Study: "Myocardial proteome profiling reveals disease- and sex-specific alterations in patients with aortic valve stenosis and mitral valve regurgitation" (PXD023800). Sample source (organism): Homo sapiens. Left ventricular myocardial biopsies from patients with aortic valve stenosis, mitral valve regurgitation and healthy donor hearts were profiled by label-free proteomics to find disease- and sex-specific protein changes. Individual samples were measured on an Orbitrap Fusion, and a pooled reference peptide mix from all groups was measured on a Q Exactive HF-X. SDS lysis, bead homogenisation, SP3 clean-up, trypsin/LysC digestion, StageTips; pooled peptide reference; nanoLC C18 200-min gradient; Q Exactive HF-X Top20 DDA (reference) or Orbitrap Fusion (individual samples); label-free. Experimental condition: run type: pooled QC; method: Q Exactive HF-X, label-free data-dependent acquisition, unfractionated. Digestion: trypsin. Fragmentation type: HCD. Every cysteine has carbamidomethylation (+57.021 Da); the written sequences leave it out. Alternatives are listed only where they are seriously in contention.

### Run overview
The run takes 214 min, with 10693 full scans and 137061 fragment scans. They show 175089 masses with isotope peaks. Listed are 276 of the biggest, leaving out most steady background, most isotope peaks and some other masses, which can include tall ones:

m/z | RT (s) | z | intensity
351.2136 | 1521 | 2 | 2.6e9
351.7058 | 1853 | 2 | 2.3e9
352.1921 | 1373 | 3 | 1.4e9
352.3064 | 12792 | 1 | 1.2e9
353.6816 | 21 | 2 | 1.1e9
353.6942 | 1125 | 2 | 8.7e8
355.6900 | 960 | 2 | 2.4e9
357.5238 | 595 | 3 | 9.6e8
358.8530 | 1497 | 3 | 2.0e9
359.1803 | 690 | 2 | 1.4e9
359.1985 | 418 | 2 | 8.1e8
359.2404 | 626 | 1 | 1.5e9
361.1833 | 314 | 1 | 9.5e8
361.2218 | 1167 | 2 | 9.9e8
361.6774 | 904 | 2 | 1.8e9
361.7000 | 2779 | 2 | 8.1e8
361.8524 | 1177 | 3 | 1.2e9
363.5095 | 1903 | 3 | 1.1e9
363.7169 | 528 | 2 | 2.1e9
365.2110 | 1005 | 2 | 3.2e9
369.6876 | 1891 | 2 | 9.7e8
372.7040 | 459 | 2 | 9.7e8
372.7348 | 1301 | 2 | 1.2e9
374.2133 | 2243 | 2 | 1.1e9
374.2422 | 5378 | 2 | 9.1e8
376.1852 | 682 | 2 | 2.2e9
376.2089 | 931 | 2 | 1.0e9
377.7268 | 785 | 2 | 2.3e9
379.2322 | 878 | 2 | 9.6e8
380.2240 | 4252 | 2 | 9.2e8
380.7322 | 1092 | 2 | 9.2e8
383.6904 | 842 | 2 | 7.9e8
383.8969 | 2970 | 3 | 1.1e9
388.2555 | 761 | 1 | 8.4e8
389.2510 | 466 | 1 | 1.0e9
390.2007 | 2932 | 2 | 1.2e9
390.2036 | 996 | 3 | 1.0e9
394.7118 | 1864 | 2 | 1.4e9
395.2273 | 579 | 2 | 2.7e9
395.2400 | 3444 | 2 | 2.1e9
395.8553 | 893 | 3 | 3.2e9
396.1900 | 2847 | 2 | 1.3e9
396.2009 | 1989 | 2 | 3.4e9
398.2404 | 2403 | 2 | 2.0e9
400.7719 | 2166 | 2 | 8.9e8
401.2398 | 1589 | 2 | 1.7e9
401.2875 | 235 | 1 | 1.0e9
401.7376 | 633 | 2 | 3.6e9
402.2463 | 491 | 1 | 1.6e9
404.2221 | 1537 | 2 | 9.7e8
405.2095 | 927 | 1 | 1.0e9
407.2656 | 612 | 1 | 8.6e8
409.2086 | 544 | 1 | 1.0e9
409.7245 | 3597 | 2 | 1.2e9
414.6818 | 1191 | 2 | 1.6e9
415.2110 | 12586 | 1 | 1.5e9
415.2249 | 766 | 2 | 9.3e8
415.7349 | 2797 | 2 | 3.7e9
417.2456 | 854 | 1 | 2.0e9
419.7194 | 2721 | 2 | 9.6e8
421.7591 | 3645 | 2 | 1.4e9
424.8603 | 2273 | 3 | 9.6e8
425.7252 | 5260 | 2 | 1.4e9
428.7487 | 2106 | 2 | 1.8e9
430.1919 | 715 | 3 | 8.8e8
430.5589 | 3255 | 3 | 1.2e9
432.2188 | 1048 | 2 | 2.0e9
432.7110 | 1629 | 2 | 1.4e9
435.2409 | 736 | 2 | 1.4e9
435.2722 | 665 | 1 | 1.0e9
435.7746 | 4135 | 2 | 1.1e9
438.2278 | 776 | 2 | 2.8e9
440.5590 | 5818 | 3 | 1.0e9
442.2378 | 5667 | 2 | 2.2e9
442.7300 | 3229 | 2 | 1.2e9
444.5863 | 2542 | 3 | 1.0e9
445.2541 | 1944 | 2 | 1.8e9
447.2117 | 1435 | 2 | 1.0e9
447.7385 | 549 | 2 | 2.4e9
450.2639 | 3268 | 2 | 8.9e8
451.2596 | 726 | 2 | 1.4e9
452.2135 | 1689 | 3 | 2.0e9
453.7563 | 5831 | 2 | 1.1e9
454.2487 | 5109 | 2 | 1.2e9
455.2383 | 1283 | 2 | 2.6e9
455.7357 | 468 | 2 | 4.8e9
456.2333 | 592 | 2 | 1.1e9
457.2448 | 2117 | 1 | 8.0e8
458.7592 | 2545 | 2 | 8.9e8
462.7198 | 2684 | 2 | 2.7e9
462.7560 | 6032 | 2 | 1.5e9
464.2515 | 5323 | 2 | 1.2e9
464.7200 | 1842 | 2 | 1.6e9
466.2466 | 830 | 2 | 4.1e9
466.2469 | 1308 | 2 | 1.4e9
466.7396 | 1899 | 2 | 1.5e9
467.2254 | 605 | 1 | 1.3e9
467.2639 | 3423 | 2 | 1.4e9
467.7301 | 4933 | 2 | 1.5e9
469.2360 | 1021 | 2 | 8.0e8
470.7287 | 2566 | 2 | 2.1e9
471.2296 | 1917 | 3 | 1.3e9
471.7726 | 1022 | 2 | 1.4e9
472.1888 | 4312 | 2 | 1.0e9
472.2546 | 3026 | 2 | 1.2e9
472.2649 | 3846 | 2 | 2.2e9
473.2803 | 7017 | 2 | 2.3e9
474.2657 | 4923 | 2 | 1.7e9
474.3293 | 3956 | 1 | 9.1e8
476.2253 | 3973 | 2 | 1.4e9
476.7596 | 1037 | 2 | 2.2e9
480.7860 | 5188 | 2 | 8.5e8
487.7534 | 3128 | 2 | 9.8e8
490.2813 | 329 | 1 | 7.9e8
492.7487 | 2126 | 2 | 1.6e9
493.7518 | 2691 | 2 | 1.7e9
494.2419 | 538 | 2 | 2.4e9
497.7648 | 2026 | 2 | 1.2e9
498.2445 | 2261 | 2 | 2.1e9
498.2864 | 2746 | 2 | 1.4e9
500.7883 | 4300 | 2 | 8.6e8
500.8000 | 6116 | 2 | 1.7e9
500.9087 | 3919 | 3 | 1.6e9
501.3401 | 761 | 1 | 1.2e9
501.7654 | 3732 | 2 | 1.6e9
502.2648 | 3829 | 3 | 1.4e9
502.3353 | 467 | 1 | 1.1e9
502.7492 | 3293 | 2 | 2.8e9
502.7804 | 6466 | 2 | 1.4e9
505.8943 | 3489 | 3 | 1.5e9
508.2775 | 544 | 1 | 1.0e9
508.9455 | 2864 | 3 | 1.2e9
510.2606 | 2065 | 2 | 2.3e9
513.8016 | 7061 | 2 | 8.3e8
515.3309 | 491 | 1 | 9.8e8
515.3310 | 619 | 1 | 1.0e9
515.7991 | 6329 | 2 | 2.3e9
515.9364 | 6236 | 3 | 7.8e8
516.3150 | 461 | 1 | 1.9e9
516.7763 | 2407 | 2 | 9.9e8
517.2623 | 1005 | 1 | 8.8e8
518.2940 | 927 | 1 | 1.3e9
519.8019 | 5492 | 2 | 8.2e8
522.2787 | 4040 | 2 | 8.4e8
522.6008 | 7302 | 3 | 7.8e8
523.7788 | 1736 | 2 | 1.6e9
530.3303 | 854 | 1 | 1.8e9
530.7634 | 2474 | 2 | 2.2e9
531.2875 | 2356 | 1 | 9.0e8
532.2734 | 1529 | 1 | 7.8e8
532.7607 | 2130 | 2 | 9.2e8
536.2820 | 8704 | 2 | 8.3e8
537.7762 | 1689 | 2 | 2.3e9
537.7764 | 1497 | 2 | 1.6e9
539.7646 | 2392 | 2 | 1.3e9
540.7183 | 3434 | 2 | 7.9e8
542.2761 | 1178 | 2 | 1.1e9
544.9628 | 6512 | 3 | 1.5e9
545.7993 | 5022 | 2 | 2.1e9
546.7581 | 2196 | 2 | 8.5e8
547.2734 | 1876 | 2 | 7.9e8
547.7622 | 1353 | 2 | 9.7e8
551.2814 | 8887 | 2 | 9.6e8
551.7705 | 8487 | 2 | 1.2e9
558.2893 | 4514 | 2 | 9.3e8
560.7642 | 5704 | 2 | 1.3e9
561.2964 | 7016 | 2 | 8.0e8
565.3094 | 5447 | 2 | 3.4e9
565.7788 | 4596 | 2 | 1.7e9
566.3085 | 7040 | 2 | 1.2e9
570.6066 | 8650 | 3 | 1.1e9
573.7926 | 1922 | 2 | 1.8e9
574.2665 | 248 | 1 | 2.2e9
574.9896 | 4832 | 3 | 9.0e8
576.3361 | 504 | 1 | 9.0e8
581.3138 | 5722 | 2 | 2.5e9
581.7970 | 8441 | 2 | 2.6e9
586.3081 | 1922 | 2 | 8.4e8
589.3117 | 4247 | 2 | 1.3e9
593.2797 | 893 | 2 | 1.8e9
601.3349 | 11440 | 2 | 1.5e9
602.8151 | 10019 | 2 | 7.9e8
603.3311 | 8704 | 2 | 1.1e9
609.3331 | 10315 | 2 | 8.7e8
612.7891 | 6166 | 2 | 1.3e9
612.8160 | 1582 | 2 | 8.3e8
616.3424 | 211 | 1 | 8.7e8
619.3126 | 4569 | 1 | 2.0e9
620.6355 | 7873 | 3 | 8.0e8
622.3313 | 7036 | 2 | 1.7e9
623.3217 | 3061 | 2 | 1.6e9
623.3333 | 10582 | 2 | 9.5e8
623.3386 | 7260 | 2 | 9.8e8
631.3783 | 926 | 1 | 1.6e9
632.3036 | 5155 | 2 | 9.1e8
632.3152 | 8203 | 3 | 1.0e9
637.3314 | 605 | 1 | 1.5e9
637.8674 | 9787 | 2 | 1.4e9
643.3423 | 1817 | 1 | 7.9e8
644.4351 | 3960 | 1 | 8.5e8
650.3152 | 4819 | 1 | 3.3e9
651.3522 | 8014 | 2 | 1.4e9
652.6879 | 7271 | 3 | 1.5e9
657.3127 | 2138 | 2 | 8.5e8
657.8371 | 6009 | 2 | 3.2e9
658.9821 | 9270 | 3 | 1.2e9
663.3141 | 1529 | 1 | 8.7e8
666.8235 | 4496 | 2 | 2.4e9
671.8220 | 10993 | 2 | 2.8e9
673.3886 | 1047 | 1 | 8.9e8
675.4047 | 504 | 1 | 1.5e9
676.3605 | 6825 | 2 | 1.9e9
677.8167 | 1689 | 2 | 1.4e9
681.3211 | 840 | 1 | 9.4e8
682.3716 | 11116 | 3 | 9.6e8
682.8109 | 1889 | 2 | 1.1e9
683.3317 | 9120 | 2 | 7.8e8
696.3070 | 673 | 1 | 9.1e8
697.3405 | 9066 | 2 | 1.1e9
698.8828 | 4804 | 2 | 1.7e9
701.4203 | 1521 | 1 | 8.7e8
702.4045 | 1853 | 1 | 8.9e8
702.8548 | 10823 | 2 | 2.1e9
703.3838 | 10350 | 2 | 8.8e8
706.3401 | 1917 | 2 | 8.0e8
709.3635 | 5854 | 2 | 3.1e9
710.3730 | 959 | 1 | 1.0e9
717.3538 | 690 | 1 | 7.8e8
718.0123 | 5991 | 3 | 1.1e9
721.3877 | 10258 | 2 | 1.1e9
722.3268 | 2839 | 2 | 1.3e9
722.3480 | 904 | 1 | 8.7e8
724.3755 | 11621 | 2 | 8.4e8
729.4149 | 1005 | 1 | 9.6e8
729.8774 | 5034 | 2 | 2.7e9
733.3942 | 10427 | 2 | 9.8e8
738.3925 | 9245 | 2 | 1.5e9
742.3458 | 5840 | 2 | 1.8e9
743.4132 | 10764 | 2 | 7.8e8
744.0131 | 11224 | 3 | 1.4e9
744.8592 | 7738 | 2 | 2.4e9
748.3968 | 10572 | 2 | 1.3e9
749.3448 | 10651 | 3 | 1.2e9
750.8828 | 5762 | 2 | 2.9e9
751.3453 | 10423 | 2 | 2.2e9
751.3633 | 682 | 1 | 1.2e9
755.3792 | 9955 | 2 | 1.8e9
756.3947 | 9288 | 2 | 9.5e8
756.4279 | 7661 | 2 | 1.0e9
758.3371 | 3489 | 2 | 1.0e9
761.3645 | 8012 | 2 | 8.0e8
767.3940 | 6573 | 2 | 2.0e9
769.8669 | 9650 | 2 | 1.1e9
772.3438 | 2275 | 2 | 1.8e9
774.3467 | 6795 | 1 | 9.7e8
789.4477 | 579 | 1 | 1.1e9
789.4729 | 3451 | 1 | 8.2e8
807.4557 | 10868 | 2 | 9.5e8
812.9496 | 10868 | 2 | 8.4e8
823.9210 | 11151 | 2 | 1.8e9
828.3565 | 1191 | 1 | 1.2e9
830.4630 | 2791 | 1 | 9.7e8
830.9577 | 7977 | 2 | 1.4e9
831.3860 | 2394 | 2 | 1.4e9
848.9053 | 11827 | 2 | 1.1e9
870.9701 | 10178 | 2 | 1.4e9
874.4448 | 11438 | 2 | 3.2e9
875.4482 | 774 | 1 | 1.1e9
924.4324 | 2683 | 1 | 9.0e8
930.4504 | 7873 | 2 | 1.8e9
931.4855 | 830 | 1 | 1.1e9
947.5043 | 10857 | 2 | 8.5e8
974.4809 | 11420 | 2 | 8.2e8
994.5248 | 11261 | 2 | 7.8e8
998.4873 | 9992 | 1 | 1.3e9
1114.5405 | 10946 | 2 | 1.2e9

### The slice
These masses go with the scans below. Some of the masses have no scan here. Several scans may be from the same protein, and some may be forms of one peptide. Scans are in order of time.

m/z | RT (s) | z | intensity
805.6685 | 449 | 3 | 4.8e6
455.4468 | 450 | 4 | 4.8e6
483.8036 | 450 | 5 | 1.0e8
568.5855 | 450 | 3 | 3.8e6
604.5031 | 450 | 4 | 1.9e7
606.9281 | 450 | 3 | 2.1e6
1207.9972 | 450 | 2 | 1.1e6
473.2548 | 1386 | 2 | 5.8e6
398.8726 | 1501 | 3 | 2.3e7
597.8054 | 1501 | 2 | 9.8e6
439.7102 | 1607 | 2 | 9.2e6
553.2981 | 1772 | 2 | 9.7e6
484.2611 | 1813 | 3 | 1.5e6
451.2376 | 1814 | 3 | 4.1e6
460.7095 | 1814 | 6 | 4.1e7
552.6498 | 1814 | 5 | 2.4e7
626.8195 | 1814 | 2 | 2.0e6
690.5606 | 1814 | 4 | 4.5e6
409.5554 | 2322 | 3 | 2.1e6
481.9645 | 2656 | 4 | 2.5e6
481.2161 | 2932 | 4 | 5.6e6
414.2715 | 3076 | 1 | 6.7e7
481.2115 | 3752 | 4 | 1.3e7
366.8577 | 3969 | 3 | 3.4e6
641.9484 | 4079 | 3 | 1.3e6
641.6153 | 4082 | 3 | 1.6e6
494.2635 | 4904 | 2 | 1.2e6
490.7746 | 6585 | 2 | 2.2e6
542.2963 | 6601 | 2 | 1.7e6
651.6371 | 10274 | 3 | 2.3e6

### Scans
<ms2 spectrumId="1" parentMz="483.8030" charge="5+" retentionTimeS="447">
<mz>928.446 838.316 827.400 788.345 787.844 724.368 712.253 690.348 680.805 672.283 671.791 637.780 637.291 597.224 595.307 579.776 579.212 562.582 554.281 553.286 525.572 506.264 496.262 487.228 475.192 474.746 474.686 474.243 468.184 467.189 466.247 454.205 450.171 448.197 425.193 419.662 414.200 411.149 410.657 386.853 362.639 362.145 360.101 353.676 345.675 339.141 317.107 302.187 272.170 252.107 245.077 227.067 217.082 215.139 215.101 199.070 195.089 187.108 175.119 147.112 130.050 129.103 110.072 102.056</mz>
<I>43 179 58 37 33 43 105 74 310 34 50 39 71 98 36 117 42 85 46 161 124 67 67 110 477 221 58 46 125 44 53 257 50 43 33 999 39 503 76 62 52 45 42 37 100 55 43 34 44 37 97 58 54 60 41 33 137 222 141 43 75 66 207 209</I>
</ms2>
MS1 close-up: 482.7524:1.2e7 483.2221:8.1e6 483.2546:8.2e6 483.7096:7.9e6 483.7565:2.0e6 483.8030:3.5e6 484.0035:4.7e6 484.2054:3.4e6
Ion assignments: 175.119 y1 +R, 496.262 y4 +PSH, 553.286 y5 +G, 690.348 y6 +H, 345.675 y6^2, 827.400 y7 +H, 414.200 y7^2, 579.776 y10^2 +GHH, 386.853 y10^3, 637.291 y11^2 +D, 425.193 y11^3, 680.805 y12^2 +S, 454.205 y12^3, 487.228 y13^3 +V, 787.844 y14^2 +D, 525.572 y14^3, 195.089 b2 +GH, 252.107 b3 +G, 339.141 b4 +S, 468.184 b5 +E, 597.224 b6 +E, 712.253 b7 +D, 671.791 y12-18^2, 672.283 y12-17^2, 450.171 b5-18, 579.212 b6-18, 360.101 int(DED), 102.056 E immonium, 110.072 H immonium, 788.345 y14^2 isotope
Proposed peptide: GHGSEEDEDVSDGHHHHGPSHR (very high, 99%)

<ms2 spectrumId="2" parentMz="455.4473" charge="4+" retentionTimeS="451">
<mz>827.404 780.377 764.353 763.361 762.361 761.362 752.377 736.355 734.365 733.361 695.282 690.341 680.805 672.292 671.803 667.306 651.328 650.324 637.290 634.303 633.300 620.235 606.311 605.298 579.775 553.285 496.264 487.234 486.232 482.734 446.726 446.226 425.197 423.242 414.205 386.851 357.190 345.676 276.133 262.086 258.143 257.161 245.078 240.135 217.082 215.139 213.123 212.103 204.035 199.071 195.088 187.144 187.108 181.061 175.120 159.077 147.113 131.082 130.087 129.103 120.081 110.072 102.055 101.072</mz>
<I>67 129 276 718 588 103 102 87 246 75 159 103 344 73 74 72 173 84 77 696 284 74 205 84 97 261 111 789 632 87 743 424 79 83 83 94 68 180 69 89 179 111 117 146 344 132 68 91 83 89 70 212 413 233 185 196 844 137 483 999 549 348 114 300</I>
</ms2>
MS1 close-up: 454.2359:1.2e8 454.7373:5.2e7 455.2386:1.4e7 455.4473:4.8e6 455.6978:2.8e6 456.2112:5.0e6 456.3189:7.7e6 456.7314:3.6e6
Against scan 1, the neutral mass is about 596.22 Da lighter. The two peak together, so the shorter may have broken off the longer in the ion source. Shared peaks include that scan's y7, y7^2, y10^2, y10^3, y11^2, y11^3, y12^2 and y13^3.
Ion assignments: 175.120 y1 +R, 496.264 y4 +PSH, 553.285 y5 +G, 690.341 y6 +H, 345.676 y6^2, 827.404 y7 +H, 414.205 y7^2, 482.734 y8^2 +H, 579.775 y10^2 +GH, 386.851 y10^3, 637.290 y11^2 +D, 425.197 y11^3, 680.805 y12^2 +S, 487.234 y13^3 +V, 245.078 b2 +DE, 671.803 y12-18^2, 672.292 y12-17^2, 217.082 a2, 102.055 E immonium, 110.072 H immonium
Proposed peptide: DEDVSDGHHHHGPSHR (very high, 99%)

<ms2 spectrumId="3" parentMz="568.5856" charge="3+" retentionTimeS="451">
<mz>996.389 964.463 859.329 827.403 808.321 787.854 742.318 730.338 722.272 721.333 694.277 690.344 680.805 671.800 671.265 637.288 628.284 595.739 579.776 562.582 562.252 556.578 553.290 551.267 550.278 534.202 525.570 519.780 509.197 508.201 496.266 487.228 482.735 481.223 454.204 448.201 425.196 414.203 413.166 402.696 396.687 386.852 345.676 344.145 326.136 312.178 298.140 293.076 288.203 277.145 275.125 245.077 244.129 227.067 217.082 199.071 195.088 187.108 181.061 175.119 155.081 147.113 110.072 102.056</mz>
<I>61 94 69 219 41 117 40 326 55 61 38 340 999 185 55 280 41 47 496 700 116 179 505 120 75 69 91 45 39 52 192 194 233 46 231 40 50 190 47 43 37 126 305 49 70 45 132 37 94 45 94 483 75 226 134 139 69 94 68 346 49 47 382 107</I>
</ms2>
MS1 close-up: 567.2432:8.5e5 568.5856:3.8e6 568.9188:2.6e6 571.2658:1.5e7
Against scan 2, this peptide measures about 115.03 Da lighter. The two peak together, so the shorter may have broken off the longer in the ion source. Shared peaks include that scan's y6^2, y7, y7^2, y8^2, y10^2, y11^2, y12^2 and y13^3.
Ion assignments: 175.119 y1 +R, 312.178 y2 +H, 496.266 y4 +PS, 553.290 y5 +G, 277.145 y5^2, 690.344 y6 +H, 345.676 y6^2, 827.403 y7 +H, 414.203 y7^2, 964.463 y8 +H, 482.735 y8^2, 551.267 y9^2 +H, 579.776 y10^2 +G, 637.288 y11^2 +D, 680.805 y12^2 +S, 454.204 y12^3, 730.338 y13^2 +V, 487.228 y13^3, 787.854 y14^2 +D, 525.570 y14^3, 245.077 b2 +ED, 344.145 b3 +V, 628.284 y11-18^2, 671.800 y12-18^2, 721.333 y13-18^2, 227.067 b2-18, 326.136 b3-18, 413.166 b4-18, 722.272 b7-18, 859.329 b8-18, 996.389 b9-18, 595.739 b11-18^2, 102.056 a1, 217.082 a2, 562.582 prec-18^3, 155.081 int(GP), 187.108 int(VS), 195.088 int(GH), 275.125 int(HH), 110.072 H immonium
Proposed peptide: EDVSDGHHHHGPSHR (very high, 99%)

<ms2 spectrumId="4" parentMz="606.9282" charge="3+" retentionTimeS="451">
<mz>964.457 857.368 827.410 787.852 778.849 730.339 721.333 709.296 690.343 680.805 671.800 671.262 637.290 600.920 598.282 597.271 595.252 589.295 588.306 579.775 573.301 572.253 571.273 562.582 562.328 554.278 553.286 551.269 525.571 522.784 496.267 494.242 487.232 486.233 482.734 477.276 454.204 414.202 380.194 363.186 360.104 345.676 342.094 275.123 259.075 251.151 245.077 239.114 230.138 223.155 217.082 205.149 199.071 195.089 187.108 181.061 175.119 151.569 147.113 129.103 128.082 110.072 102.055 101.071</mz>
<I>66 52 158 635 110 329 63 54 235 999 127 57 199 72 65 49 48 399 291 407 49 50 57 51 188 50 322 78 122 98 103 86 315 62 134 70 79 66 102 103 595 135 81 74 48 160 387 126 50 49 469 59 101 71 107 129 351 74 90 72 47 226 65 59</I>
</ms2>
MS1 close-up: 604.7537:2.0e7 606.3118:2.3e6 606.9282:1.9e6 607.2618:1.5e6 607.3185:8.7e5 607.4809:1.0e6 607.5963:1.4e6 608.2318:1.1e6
The same neutral mass as scan 2, at another charge and at about the same time. Shared peaks include scan 2's y6, y6^2, y7, y7^2, y8^2, y10^2, y11^2 and y12^2.
Ion assignments: 175.119 y1 +R, 496.267 y4 +PSH, 553.286 y5 +G, 690.343 y6 +H, 345.676 y6^2, 827.410 y7 +H, 414.202 y7^2, 964.457 y8 +H, 482.734 y8^2, 551.269 y9^2 +H, 579.775 y10^2 +G, 637.290 y11^2 +D, 680.805 y12^2 +S, 730.339 y13^2 +V, 787.852 y14^2 +D, 525.571 y14^3, 245.077 b2 +DE, 360.104 b3 +D, 671.800 y12-18^2, 721.333 y13-18^2, 778.849 y14-18^2, 342.094 b3-18, 217.082 a2, 600.920 prec-18^3, 187.108 int(VS), 195.089 int(GH), 275.123 int(HH), 102.055 E immonium, 110.072 H immonium
Proposed peptide: DEDVSDGHHHHGPSHR (very high, 99%)

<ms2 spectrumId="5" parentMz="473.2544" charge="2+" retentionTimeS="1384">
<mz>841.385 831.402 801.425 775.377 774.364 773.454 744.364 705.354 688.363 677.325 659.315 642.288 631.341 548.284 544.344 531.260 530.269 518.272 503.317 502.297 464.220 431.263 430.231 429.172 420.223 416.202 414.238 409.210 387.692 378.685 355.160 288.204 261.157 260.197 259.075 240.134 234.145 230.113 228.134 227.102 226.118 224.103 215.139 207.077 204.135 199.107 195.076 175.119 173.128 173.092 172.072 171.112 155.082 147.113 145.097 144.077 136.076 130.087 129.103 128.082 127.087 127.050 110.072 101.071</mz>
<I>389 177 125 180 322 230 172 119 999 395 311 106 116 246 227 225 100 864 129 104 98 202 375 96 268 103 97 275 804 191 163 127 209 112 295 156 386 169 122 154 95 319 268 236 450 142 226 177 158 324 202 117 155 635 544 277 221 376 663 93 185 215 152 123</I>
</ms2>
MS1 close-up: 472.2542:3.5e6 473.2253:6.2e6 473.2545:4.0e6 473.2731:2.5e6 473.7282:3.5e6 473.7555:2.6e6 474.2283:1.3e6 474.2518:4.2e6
Ion assignments: 147.113 y1 +K, 260.197 y2 +I, 502.297 y4 +NQ, 631.341 y5 +E, 688.363 y6 +G, 129.103 y1-18, 130.087 y1-17, 127.050 b2-18, 240.134 b3-18, 101.071 Q immonium
Proposed peptide: GSIGENQIK (very high, 99%)
Probably co-isolated: NGPEQWSK, 2+, precursor 473.23. Ions: 172.072 b2, 234.145 y2, 420.223 y3, 548.284 y4, 677.325 y5, 831.402 y7

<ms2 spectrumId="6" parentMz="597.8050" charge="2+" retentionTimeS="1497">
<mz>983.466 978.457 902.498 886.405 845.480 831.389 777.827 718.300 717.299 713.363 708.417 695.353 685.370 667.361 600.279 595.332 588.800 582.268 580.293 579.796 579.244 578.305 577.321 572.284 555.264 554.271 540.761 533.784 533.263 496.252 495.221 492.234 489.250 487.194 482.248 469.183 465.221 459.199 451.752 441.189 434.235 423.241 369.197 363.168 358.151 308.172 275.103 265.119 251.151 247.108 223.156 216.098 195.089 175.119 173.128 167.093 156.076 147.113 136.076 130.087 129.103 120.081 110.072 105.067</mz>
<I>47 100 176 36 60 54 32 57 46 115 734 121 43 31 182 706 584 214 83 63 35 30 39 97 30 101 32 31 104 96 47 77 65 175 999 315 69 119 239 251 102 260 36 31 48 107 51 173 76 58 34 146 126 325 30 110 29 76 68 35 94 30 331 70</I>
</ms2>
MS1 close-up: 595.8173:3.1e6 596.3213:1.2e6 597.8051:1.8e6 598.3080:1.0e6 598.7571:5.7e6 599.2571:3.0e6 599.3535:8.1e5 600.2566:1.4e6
Ion assignments: 175.119 y1 +R, 369.197 y3 +GH, 482.248 y4 +P(+15.99), 595.332 y5 +L, 708.417 y6 +L, 845.480 y7 +H, 423.241 y7^2, 902.498 y8 +G, 451.752 y8^2, 487.194 b4, 600.279 b5 +L, 713.363 b6 +L, 465.221 y4-17, 578.305 y5-17, 275.103 b2-18, 469.183 b4-18, 582.268 b5-18, 695.353 b6-18, 265.119 a2, 459.199 a4, 572.284 a5, 685.370 a6, 588.800 prec-18^2, 167.093 int(GH-28), 195.089 int(GH), 223.156 int(HL-28), 251.151 int(HL), 308.172 int(GHL), 358.151 int(YGH), 110.072 H immonium, 136.076 Y immonium
Proposed peptide: EYGHLLP(+15.99)GHR (high, 90%)

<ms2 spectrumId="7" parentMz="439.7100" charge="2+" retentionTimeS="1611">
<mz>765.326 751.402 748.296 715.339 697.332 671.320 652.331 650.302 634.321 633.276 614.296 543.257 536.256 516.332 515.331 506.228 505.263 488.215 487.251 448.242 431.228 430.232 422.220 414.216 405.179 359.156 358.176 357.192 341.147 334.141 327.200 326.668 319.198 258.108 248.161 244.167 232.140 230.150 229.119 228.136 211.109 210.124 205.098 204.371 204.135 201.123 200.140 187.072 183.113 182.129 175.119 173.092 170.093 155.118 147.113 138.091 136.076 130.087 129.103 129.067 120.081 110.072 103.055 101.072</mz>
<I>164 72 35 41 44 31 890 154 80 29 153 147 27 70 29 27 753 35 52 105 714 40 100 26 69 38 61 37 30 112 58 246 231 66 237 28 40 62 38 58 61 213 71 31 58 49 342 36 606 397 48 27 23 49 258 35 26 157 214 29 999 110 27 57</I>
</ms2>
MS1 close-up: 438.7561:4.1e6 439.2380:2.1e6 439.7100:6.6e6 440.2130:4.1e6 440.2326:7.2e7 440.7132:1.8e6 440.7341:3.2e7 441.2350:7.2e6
Ion assignments: 175.119 y1 +R, 232.140 y2 +G, 422.220 y3 +W(+3.99), 536.256 y4 +N, 650.302 y5 +N, 765.326 y6 +D, 229.119 b2 +LD, 633.276 y5-17, 748.296 y6-17, 211.109 b2-18, 201.123 a2
Proposed peptide: LDNNW(+3.99)GR (low, 40%)

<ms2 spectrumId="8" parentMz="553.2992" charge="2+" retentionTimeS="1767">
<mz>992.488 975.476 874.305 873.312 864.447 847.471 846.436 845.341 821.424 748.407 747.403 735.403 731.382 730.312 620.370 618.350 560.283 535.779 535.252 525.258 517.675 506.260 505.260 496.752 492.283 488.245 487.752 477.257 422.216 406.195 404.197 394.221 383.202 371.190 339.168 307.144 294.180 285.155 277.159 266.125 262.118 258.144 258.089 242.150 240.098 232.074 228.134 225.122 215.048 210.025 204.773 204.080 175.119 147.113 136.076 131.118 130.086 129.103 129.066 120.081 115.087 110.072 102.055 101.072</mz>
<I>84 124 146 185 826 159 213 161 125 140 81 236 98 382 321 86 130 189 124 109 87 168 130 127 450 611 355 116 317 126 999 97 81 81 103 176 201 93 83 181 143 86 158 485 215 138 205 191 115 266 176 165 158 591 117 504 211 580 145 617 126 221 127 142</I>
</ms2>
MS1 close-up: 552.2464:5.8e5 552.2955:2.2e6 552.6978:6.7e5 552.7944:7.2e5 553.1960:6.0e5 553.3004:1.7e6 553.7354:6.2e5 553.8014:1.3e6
Ion assignments: 147.113 y1 +K, 294.180 y2 +F, 492.283 y4 +PT, 620.370 y5 +K, 735.403 y6 +D, 864.447 y7 +E, 992.488 y8 +Q, 496.752 y8^2, 242.150 b2 +LQ, 371.190 b3 +E, 129.103 y1-18, 130.086 y1-17, 277.159 y2-17, 846.436 y7-18, 975.476 y8-17, 487.752 y8-18^2, 488.245 y8-17^2, 225.122 b2-17, 101.072 Q immonium, 102.055 E immonium, 120.081 F immonium
Proposed peptide: LQEDKPTFK (very high, 99%)

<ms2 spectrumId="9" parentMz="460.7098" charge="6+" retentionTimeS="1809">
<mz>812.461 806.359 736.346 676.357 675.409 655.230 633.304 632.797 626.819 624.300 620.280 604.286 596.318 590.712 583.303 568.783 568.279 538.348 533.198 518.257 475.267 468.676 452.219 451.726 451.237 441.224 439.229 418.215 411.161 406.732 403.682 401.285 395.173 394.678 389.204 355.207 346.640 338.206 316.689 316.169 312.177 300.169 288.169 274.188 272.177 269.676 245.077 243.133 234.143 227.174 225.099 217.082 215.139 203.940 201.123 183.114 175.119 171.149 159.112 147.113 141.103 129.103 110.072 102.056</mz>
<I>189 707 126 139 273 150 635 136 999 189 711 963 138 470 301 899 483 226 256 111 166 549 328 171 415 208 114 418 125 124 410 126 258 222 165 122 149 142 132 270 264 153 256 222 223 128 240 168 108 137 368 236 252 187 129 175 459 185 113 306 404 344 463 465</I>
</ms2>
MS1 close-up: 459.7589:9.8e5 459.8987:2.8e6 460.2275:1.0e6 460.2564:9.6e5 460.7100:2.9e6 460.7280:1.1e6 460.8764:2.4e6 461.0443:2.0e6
Ion assignments: 175.119 y1 +R, 401.285 y3 +IL, 538.348 y4 +H, 269.676 y4^2, 675.409 y5 +H, 338.206 y5^2, 812.461 y6 +H, 406.732 y6^2, 475.267 y7^2 +H, 583.303 y9^2 +SE, 389.204 y9^3, 626.819 y10^2 +S, 418.215 y10^3, 676.357 y11^2 +V, 451.237 y11^3, 225.099 b2 +SH, 346.640 b6^2, 411.161 b7^2 +E, 468.676 b8^2 +D, 533.198 b9^2 +E, 590.712 b10^2 +D, 655.230 b11^2 +E, 102.056 E immonium, 110.072 H immonium
Proposed peptide: SHSHQDEDEDEVVSSEHHHHILR (very high, 99%)

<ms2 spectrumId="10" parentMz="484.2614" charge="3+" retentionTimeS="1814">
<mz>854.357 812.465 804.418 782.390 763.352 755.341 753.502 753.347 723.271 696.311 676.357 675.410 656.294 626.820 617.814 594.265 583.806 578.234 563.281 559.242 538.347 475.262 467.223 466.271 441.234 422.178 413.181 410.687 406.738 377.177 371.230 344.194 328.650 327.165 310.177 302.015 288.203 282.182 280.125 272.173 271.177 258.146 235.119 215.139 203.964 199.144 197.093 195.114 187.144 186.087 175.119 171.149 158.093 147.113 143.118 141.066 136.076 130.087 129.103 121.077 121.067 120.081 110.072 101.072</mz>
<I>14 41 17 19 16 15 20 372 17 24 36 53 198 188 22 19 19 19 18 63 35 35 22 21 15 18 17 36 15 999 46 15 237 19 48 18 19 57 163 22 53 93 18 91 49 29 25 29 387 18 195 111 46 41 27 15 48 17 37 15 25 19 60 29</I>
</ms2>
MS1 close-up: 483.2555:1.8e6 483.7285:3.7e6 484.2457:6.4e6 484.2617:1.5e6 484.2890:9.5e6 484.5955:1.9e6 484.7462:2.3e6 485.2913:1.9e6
Compared with scan 9, the neutral mass is about 1308.45 Da lighter. The two peak together, so the shorter may have broken off the longer in the ion source. Shared peaks include scan 9's y1, y4, y5, y6, y6^2, y7^2, y10^2 and y11^2.
Ion assignments: 175.119 y1 +R, 288.203 y2 +L, 538.347 y4 +HI, 675.410 y5 +H, 812.465 y6 +H, 406.738 y6^2, 475.262 y7^2 +H, 626.820 y10^2 +SSE, 676.357 y11^2 +V, 199.144 b2 +VV, 158.093 y1-17, 271.177 y2-17, 617.814 y10-18^2, 171.149 a2, 110.072 H immonium
Proposed peptide: VVSSEHHHHILR (very high, 99%)

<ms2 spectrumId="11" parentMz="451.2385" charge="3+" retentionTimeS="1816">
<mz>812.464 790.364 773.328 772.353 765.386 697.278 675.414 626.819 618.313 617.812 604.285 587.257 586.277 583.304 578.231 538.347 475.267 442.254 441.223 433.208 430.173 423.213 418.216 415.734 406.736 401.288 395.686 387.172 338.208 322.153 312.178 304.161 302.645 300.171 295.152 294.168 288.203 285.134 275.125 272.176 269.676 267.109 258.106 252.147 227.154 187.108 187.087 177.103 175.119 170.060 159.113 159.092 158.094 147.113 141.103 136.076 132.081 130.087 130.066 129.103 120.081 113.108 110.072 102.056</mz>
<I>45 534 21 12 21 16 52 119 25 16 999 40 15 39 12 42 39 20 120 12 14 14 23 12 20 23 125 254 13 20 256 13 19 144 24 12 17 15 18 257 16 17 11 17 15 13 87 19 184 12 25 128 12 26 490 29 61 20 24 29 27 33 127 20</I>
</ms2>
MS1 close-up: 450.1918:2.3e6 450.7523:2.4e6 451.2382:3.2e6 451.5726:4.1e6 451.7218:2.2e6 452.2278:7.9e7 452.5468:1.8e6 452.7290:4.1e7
Against scan 10, the neutral mass is about 99.07 Da lighter. The two peak together, so the shorter may have broken off the longer in the ion source. Shared peaks include that scan's y1, y2, y4, y6, y6^2, y7^2 and y10^2.
Ion assignments: 175.119 y1 +R, 288.203 y2 +L, 401.288 y3 +I, 538.347 y4 +H, 269.676 y4^2, 338.208 y5^2 +H, 812.464 y6 +H, 406.736 y6^2, 475.267 y7^2 +H, 583.304 y9^2 +SE, 626.819 y10^2 +S, 418.216 y10^3, 187.108 b2 +VS, 158.094 y1-17, 617.812 y10-18^2, 159.113 a2, 102.056 E immonium, 110.072 H immonium
Proposed peptide: VSSEHHHHILR (very high, 99%)

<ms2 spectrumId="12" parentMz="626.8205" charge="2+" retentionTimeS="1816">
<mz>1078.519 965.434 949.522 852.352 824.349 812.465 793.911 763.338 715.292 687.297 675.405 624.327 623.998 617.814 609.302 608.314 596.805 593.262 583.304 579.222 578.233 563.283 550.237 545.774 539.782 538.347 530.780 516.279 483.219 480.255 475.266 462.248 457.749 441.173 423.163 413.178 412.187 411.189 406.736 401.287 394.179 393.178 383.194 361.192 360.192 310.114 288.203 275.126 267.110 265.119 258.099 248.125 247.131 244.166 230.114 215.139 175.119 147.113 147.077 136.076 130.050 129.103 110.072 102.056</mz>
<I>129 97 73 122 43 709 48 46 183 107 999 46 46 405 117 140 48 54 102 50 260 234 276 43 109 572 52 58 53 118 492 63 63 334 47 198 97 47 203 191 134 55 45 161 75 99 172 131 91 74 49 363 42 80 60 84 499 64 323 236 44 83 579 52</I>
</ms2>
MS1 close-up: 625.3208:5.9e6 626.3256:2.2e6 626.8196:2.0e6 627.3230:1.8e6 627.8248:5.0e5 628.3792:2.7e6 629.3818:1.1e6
Against scan 11, the neutral mass is about 99.07 Da lighter. The two peak together, so the shorter may have broken off the longer in the ion source. The peaks in common include scan 11's y1, y2, y3, y4, y6, y6^2, y7^2 and y9^2.
Ion assignments: 175.119 y1 +R, 288.203 y2 +L, 401.287 y3 +I, 538.347 y4 +H, 675.405 y5 +H, 812.465 y6 +H, 406.736 y6^2, 949.522 y7 +H, 475.266 y7^2, 539.782 y8^2 +E, 583.304 y9^2 +S, 441.173 b4, 578.233 b5 +H, 715.292 b6 +H, 852.352 b7 +H, 965.434 b8 +I, 483.219 b8^2, 1078.519 b9 +L, 530.780 y8-18^2, 423.163 b4-18, 147.077 a2, 413.178 a4, 550.237 a5, 687.297 a6, 617.814 prec-18^2, 247.131 int(HH-28), 267.110 int(EH), 275.126 int(HH), 412.187 int(HHH), 102.056 E immonium, 110.072 H immonium
Proposed peptide: SSEHHHHILR (very high, 99%)

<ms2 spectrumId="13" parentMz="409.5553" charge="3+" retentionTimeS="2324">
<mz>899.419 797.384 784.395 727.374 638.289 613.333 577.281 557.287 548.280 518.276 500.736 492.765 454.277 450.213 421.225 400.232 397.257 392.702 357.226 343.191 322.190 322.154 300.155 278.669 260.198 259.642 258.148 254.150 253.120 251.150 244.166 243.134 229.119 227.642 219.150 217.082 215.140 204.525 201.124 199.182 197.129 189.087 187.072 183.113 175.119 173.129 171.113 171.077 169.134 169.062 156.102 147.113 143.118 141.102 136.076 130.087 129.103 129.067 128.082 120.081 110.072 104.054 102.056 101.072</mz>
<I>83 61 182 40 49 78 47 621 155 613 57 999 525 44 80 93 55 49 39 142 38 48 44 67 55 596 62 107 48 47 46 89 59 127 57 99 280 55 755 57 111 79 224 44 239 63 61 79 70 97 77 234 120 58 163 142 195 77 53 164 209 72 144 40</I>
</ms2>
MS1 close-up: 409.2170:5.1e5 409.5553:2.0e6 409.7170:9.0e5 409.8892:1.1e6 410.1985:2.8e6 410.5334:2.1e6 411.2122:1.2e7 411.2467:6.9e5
Ion assignments: 175.119 y1 +R, 400.232 y3 +PQ, 278.669 y4^2 +R, 343.191 y5^2 +E, 492.765 y8^2 +GLE, 557.287 y9^2 +E, 243.134 b2 +LE, 300.155 b3 +G, 797.384 y6-17, 548.280 y9-18^2, 215.140 a2, 101.072 Q immonium, 102.056 E immonium
Proposed peptide: LEGLEERPQR (very high, 99%)

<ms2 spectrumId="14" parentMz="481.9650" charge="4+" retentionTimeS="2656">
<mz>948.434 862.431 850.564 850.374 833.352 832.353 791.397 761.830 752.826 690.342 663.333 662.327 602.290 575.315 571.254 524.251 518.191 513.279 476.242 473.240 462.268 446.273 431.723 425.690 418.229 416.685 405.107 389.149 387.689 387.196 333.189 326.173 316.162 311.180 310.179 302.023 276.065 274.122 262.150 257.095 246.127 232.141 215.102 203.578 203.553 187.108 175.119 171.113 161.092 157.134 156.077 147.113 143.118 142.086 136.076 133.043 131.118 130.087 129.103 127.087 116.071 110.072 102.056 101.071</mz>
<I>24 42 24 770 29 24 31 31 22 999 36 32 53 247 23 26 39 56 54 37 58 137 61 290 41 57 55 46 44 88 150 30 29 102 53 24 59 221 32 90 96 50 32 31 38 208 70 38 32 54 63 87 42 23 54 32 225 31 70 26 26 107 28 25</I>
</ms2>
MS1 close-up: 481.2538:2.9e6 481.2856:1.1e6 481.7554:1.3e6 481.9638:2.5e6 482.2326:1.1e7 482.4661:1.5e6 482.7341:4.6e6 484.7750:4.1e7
Ion assignments: 175.119 y1 +R, 387.196 y3 +PD, 524.251 y4 +H, 948.434 y7 +FW(+3.99)S, 761.830 y12^2, 215.102 b2 +DV, 752.826 y12-18^2, 187.108 a2, 102.056 E immonium, 110.072 H immonium
Proposed peptide: DVSTENGHHFW(+3.99)SHPDR (very low, 35%)

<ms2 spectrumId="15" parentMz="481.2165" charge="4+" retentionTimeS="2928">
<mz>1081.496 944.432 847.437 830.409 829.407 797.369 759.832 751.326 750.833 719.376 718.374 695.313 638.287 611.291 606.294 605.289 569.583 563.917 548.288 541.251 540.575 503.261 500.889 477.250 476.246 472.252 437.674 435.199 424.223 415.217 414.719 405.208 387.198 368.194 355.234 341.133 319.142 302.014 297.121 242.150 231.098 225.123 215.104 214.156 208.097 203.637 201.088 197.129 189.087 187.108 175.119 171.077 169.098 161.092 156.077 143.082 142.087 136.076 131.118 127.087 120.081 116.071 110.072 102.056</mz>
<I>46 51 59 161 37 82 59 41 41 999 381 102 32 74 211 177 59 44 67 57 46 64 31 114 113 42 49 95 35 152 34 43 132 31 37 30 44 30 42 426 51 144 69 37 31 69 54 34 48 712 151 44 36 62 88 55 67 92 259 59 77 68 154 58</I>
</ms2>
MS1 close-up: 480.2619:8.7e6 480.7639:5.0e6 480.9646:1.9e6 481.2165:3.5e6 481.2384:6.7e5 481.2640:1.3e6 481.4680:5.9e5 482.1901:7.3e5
Ion assignments: 175.119 y1 +R, 387.198 y3 +PD, 611.291 y5 +SH, 797.369 y6 +W, 944.432 y7 +F, 1081.496 y8 +H, 541.251 y8^2, 638.287 y10^2 +GH, 695.313 y11^2 +N, 759.832 y12^2 +E, 540.575 y13^3 +T, 569.583 y14^3 +S, 215.104 b2 +DV, 750.833 y12-18^2, 751.326 y12-17^2, 187.108 a2, 102.056 E immonium, 110.072 H immonium, 120.081 F immonium
Proposed peptide: DVSTENGHHFWSHPDR isolated at M+1 (very high, 99%)

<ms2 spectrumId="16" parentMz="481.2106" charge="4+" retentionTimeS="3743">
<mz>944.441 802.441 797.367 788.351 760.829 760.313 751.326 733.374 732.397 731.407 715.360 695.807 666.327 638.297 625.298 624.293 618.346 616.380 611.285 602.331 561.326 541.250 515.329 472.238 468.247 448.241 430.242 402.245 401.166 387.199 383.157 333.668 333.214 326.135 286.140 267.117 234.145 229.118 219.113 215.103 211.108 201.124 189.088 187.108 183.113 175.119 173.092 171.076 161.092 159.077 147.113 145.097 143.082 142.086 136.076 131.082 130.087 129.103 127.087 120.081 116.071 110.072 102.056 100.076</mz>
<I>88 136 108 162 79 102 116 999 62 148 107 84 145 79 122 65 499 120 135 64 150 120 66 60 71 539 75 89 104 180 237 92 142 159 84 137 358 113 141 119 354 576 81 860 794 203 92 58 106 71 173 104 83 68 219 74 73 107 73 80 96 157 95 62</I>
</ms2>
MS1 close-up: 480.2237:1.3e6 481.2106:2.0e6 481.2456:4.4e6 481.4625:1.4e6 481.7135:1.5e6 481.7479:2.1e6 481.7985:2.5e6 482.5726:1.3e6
Ion assignments: 175.119 y1 +R, 387.199 y3 +PD, 611.285 y5 +SH, 797.367 y6 +W, 944.441 y7 +F, 541.250 y8^2 +H, 638.297 y10^2 +GH, 695.807 y11^2 +N(+0.98), 760.313 y12^2 +E, 215.103 b2 +DV, 751.326 y12-18^2, 187.108 a2, 102.056 E immonium, 110.072 H immonium, 120.081 F immonium
Proposed peptide: DVSTEN(+0.98)GHHFWSHPDR (very high, 98%)

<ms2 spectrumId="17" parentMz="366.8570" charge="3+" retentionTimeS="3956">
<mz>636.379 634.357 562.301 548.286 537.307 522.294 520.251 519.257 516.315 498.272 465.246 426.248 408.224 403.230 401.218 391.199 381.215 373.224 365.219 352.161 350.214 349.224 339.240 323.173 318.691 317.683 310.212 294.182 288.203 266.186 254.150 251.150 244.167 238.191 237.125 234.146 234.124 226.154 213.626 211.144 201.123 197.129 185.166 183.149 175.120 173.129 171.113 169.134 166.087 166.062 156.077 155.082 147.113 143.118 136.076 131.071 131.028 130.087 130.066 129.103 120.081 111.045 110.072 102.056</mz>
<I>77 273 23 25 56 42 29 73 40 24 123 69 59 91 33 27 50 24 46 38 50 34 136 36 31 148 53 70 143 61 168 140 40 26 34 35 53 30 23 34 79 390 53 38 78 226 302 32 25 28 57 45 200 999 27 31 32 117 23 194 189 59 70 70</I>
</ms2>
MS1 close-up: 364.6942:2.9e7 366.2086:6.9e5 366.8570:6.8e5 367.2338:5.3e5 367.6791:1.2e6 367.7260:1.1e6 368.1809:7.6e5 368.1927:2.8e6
Ion assignments: 147.113 y1 +K, 294.182 y2 +F, 408.224 y3 +N, 251.150 b2 +LH, 350.214 b3 +V, 465.246 b4 +D, 562.301 b5 +P, 129.103 y1-18, 130.087 y1-17, 391.199 y3-17, 519.257 y4-18, 102.056 E immonium, 110.072 H immonium, 120.081 F immonium
Proposed peptide: LHVDPENFK (high, 95%)

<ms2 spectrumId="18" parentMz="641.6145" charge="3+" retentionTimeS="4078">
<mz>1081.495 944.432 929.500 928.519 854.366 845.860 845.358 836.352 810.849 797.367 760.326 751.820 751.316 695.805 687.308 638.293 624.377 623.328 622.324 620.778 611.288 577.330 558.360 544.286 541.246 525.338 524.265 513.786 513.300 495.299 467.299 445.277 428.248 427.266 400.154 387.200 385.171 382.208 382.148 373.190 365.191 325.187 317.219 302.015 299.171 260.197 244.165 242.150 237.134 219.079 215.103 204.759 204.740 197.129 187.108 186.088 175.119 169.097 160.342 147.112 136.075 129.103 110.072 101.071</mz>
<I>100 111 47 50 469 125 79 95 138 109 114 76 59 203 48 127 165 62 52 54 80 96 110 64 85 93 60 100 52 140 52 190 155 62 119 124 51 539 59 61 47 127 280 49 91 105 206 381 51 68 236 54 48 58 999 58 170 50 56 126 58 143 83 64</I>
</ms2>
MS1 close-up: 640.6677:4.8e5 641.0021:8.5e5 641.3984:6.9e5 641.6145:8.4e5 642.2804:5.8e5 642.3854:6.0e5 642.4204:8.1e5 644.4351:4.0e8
Ion assignments: 175.119 y1 +R, 387.200 y3 +PD, 611.288 y5 +SH, 797.367 y6 +W, 944.432 y7 +F, 1081.495 y8 +H, 541.246 y8^2, 638.293 y10^2 +GH, 695.805 y11^2 +N(+0.98), 760.326 y12^2 +E, 810.849 y13^2 +T, 854.366 y14^2 +S, 215.103 b2 +DV, 751.316 y12-18^2, 751.820 y12-17^2, 845.358 y14-18^2, 845.860 y14-17^2, 385.171 b4-18, 187.108 a2, 110.072 H immonium
Proposed peptide: DVSTEN(+0.98)GHHFWSHPDR isolated at M+1 (high, 90%)

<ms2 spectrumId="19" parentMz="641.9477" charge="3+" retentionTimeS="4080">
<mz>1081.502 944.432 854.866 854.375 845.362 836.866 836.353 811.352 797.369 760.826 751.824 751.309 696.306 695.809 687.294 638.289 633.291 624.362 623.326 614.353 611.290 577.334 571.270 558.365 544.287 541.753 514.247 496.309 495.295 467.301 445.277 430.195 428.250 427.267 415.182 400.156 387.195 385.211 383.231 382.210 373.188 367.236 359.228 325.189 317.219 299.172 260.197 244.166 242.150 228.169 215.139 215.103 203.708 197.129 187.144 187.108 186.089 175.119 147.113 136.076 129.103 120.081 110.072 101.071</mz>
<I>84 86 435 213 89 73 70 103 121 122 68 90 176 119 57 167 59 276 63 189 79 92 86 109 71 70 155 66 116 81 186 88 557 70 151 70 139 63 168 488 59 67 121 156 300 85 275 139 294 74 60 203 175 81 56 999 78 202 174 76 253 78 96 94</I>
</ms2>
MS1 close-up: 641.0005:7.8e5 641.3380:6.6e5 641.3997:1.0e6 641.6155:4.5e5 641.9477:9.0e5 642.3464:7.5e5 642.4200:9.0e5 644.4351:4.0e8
Ion assignments: 175.119 y1 +R, 387.195 y3 +PD, 611.290 y5 +SH, 797.369 y6 +W, 944.432 y7 +F, 1081.502 y8 +H, 638.289 y10^2 +GH, 695.809 y11^2 +N(+0.98), 854.375 y14^2 +STE, 215.103 b2 +DV, 687.294 y11-17^2, 751.309 y12-18^2, 751.824 y12-17^2, 845.362 y14-18^2, 187.108 a2, 110.072 H immonium, 120.081 F immonium, 696.306 y11^2 isotope
Proposed peptide: DVSTEN(+0.98)GHHFWSHPDR isolated at M+2 (high, 90%)

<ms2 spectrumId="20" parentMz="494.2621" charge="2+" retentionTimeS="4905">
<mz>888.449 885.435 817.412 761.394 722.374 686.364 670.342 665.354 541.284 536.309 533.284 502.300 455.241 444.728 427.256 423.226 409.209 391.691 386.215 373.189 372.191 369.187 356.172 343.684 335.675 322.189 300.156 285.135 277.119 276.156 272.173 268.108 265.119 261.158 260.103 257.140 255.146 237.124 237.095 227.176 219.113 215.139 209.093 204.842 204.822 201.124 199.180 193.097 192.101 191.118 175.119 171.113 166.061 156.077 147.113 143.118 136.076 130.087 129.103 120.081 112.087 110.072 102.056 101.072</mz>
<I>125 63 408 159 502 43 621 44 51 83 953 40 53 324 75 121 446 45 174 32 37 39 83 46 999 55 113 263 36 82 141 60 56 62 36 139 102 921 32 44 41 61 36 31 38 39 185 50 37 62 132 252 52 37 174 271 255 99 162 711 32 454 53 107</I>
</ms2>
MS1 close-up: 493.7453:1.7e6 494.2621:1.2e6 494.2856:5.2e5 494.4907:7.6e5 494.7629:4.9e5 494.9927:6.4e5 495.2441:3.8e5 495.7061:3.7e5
Ion assignments: 175.119 y1 +R, 272.173 y2 +P, 386.215 y3 +N, 533.284 y4 +F, 670.342 y5 +H, 335.675 y5^2, 817.412 y6 +F, 409.209 y6^2, 888.449 y7 +A, 444.728 y7^2, 171.113 b2 +VA, 455.241 b4 +FH, 255.146 y2-17, 369.187 y3-17, 143.118 a2, 191.118 int(AF-28), 219.113 int(AF), 257.140 int(FH-28), 285.135 int(FH), 356.172 int(AFH), 110.072 H immonium, 112.087 R-17 immonium, 120.081 F immonium
Proposed peptide: VAFHFNPR (very high, 99%)

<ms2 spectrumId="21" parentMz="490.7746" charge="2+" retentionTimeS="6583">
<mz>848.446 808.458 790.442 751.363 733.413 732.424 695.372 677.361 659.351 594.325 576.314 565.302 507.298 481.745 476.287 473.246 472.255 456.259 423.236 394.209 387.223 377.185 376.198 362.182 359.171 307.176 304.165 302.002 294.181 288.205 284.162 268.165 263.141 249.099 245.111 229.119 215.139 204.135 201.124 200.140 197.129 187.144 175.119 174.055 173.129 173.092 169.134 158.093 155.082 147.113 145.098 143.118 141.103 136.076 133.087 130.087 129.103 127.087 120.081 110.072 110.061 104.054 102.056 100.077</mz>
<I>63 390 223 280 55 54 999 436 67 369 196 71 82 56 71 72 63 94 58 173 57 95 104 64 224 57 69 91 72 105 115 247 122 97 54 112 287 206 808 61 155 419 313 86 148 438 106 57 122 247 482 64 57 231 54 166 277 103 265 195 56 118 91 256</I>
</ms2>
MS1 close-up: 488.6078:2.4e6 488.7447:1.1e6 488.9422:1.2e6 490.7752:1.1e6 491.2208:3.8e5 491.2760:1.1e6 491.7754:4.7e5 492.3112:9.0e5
Ion assignments: 147.113 y1 +K, 204.135 y2 +G, 394.209 y3 +W(+3.99), 507.298 y4 +L, 594.325 y5 +S, 695.372 y6 +T, 808.458 y7 +I, 173.092 b2 +AT, 387.223 b4 +IT, 129.103 y1-18, 130.087 y1-17, 376.198 y3-18, 377.185 y3-17, 576.314 y5-18, 677.361 y6-18, 790.442 y7-18, 155.082 b2-18, 268.165 b3-18, 145.098 a2, 173.129 int(SL-28), 187.144 int(TI-28), 197.129 int(TI-18), 201.124 int(SL), 215.139 int(TI), 304.165 int(LW(+3.99))
Proposed peptide: ATITSLW(+3.99)GK (high, 90%)

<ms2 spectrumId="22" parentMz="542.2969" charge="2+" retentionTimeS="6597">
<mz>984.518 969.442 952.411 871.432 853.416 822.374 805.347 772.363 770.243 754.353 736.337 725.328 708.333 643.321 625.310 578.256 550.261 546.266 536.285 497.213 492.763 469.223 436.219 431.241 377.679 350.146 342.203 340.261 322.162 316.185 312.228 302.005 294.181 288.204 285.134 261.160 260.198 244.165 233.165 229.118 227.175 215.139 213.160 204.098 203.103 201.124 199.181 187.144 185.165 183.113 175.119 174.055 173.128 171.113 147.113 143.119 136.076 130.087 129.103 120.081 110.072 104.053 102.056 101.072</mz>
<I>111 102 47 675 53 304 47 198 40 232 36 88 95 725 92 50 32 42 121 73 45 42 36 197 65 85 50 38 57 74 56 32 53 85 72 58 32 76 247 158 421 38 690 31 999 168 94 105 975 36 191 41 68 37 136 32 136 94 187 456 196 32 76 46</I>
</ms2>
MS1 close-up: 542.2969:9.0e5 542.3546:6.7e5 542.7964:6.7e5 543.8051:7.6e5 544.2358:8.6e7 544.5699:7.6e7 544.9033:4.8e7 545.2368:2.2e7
Ion assignments: 147.113 y1 +K, 294.181 y2 +F, 431.241 y3 +H, 546.266 y4 +D, 643.321 y5 +P, 322.162 y5^2, 772.363 y6 +E, 871.432 y7 +V, 436.219 y7^2, 984.518 y8 +L, 492.763 y8^2, 213.160 b2 +VL, 312.228 b3 +V, 129.103 y1-18, 130.087 y1-17, 625.310 y5-18, 754.353 y6-18, 377.679 y6-18^2, 853.416 y7-18, 185.165 a2, 201.124 int(VE-28), 229.118 int(VE), 285.134 int(HF), 342.203 int(LVE), 350.146 int(PDH), 497.213 int(PDHF), 102.056 E immonium, 110.072 H immonium, 120.081 F immonium
Proposed peptide: VLVEPDHFK (very high, 99%)

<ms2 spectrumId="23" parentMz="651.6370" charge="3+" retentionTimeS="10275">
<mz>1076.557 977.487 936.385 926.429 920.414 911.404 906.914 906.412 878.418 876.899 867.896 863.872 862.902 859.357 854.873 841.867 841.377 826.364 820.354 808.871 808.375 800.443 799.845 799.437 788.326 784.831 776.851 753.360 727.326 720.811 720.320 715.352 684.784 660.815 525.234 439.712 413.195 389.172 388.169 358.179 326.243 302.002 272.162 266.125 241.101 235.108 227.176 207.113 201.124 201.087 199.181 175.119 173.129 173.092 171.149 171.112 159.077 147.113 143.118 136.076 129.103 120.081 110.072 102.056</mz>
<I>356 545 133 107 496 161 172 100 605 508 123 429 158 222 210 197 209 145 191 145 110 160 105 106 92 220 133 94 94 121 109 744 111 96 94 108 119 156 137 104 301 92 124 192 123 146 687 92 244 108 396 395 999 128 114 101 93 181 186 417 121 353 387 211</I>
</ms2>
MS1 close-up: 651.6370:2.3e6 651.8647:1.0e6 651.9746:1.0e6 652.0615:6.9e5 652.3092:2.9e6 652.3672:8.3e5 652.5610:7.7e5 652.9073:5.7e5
Ion assignments: none
Proposed peptide: no peptide assigned

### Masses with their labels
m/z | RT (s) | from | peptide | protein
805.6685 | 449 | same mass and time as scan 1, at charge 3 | GHGSEEDEDVSDGHHHHGPSHR | HRC
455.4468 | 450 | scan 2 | DEDVSDGHHHHGPSHR | HRC
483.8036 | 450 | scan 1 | GHGSEEDEDVSDGHHHHGPSHR | HRC
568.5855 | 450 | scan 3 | EDVSDGHHHHGPSHR | HRC
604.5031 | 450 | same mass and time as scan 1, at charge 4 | GHGSEEDEDVSDGHHHHGPSHR | HRC
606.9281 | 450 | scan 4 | DEDVSDGHHHHGPSHR | HRC
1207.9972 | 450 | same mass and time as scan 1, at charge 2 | GHGSEEDEDVSDGHHHHGPSHR | HRC
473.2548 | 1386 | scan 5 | GSIGENQIK | a variant or close relative of CALD1
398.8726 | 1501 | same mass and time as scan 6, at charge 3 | EYGHLLP(+15.99)GHR | HRC
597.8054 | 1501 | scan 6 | EYGHLLP(+15.99)GHR | HRC
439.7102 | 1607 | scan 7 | LDNNW(+3.99)GR (only a guess) | LGALS3, if the peptide is right
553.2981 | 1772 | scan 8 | LQEDKPTFK | CALD1
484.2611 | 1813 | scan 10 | VVSSEHHHHILR | HRC
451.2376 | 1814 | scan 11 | VSSEHHHHILR | HRC
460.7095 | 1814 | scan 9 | SHSHQDEDEDEVVSSEHHHHILR | HRC
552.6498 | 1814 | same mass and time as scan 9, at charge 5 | SHSHQDEDEDEVVSSEHHHHILR | HRC
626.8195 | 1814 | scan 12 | SSEHHHHILR | HRC
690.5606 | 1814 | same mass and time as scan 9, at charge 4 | SHSHQDEDEDEVVSSEHHHHILR | HRC
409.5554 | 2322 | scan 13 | LEGLEERPQR | PSMA1
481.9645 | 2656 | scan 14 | DVSTENGHHFW(+3.99)SHPDR (only a guess) | HRC, if the peptide is right
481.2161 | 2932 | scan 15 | DVSTENGHHFWSHPDR isolated at M+1 | HRC
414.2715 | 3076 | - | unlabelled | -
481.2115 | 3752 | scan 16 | DVSTEN(+0.98)GHHFWSHPDR | HRC
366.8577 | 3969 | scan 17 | LHVDPENFK | HBG2 (or a close relative)
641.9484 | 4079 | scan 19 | DVSTEN(+0.98)GHHFWSHPDR isolated at M+2 | HRC
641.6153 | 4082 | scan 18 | DVSTEN(+0.98)GHHFWSHPDR isolated at M+1 | HRC
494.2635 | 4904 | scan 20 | VAFHFNPR | LGALS3 (or a close relative)
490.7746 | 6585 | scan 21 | ATITSLW(+3.99)GK | HBG2 (or a close relative)
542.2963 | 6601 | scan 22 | VLVEPDHFK | LGALS3
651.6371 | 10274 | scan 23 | unlabelled | -

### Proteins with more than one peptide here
- Scans 1, 2, 3, 4, 6, 9, 10, 11, 12, 15, 16, 18 and 19: 9 peptides of Sarcoplasmic reticulum histidine-rich calcium-binding protein (HRC, P23327). These scans cover residues 73-88, 98-107, 157-179 and 218-239 of its 699 residues. Scan 14 may belong here too.
- Scans 5 and 8: 2 peptides of Caldesmon (CALD1, Q05682) or of its close relatives.
- Scans 17 and 21: 2 peptides of Hemoglobin subunit gamma-2 (HBG2, P69892). These scans cover residues 10-18 and 97-105 of its 147 residues. Each could also come from a close relative.
- Scans 20 and 22: 2 peptides of Galectin-3 (LGALS3, P17931). These scans cover residues 155-162 and 202-210 of its 250 residues. 1 of the peptides could also come from a close relative. Scan 7 may belong here too.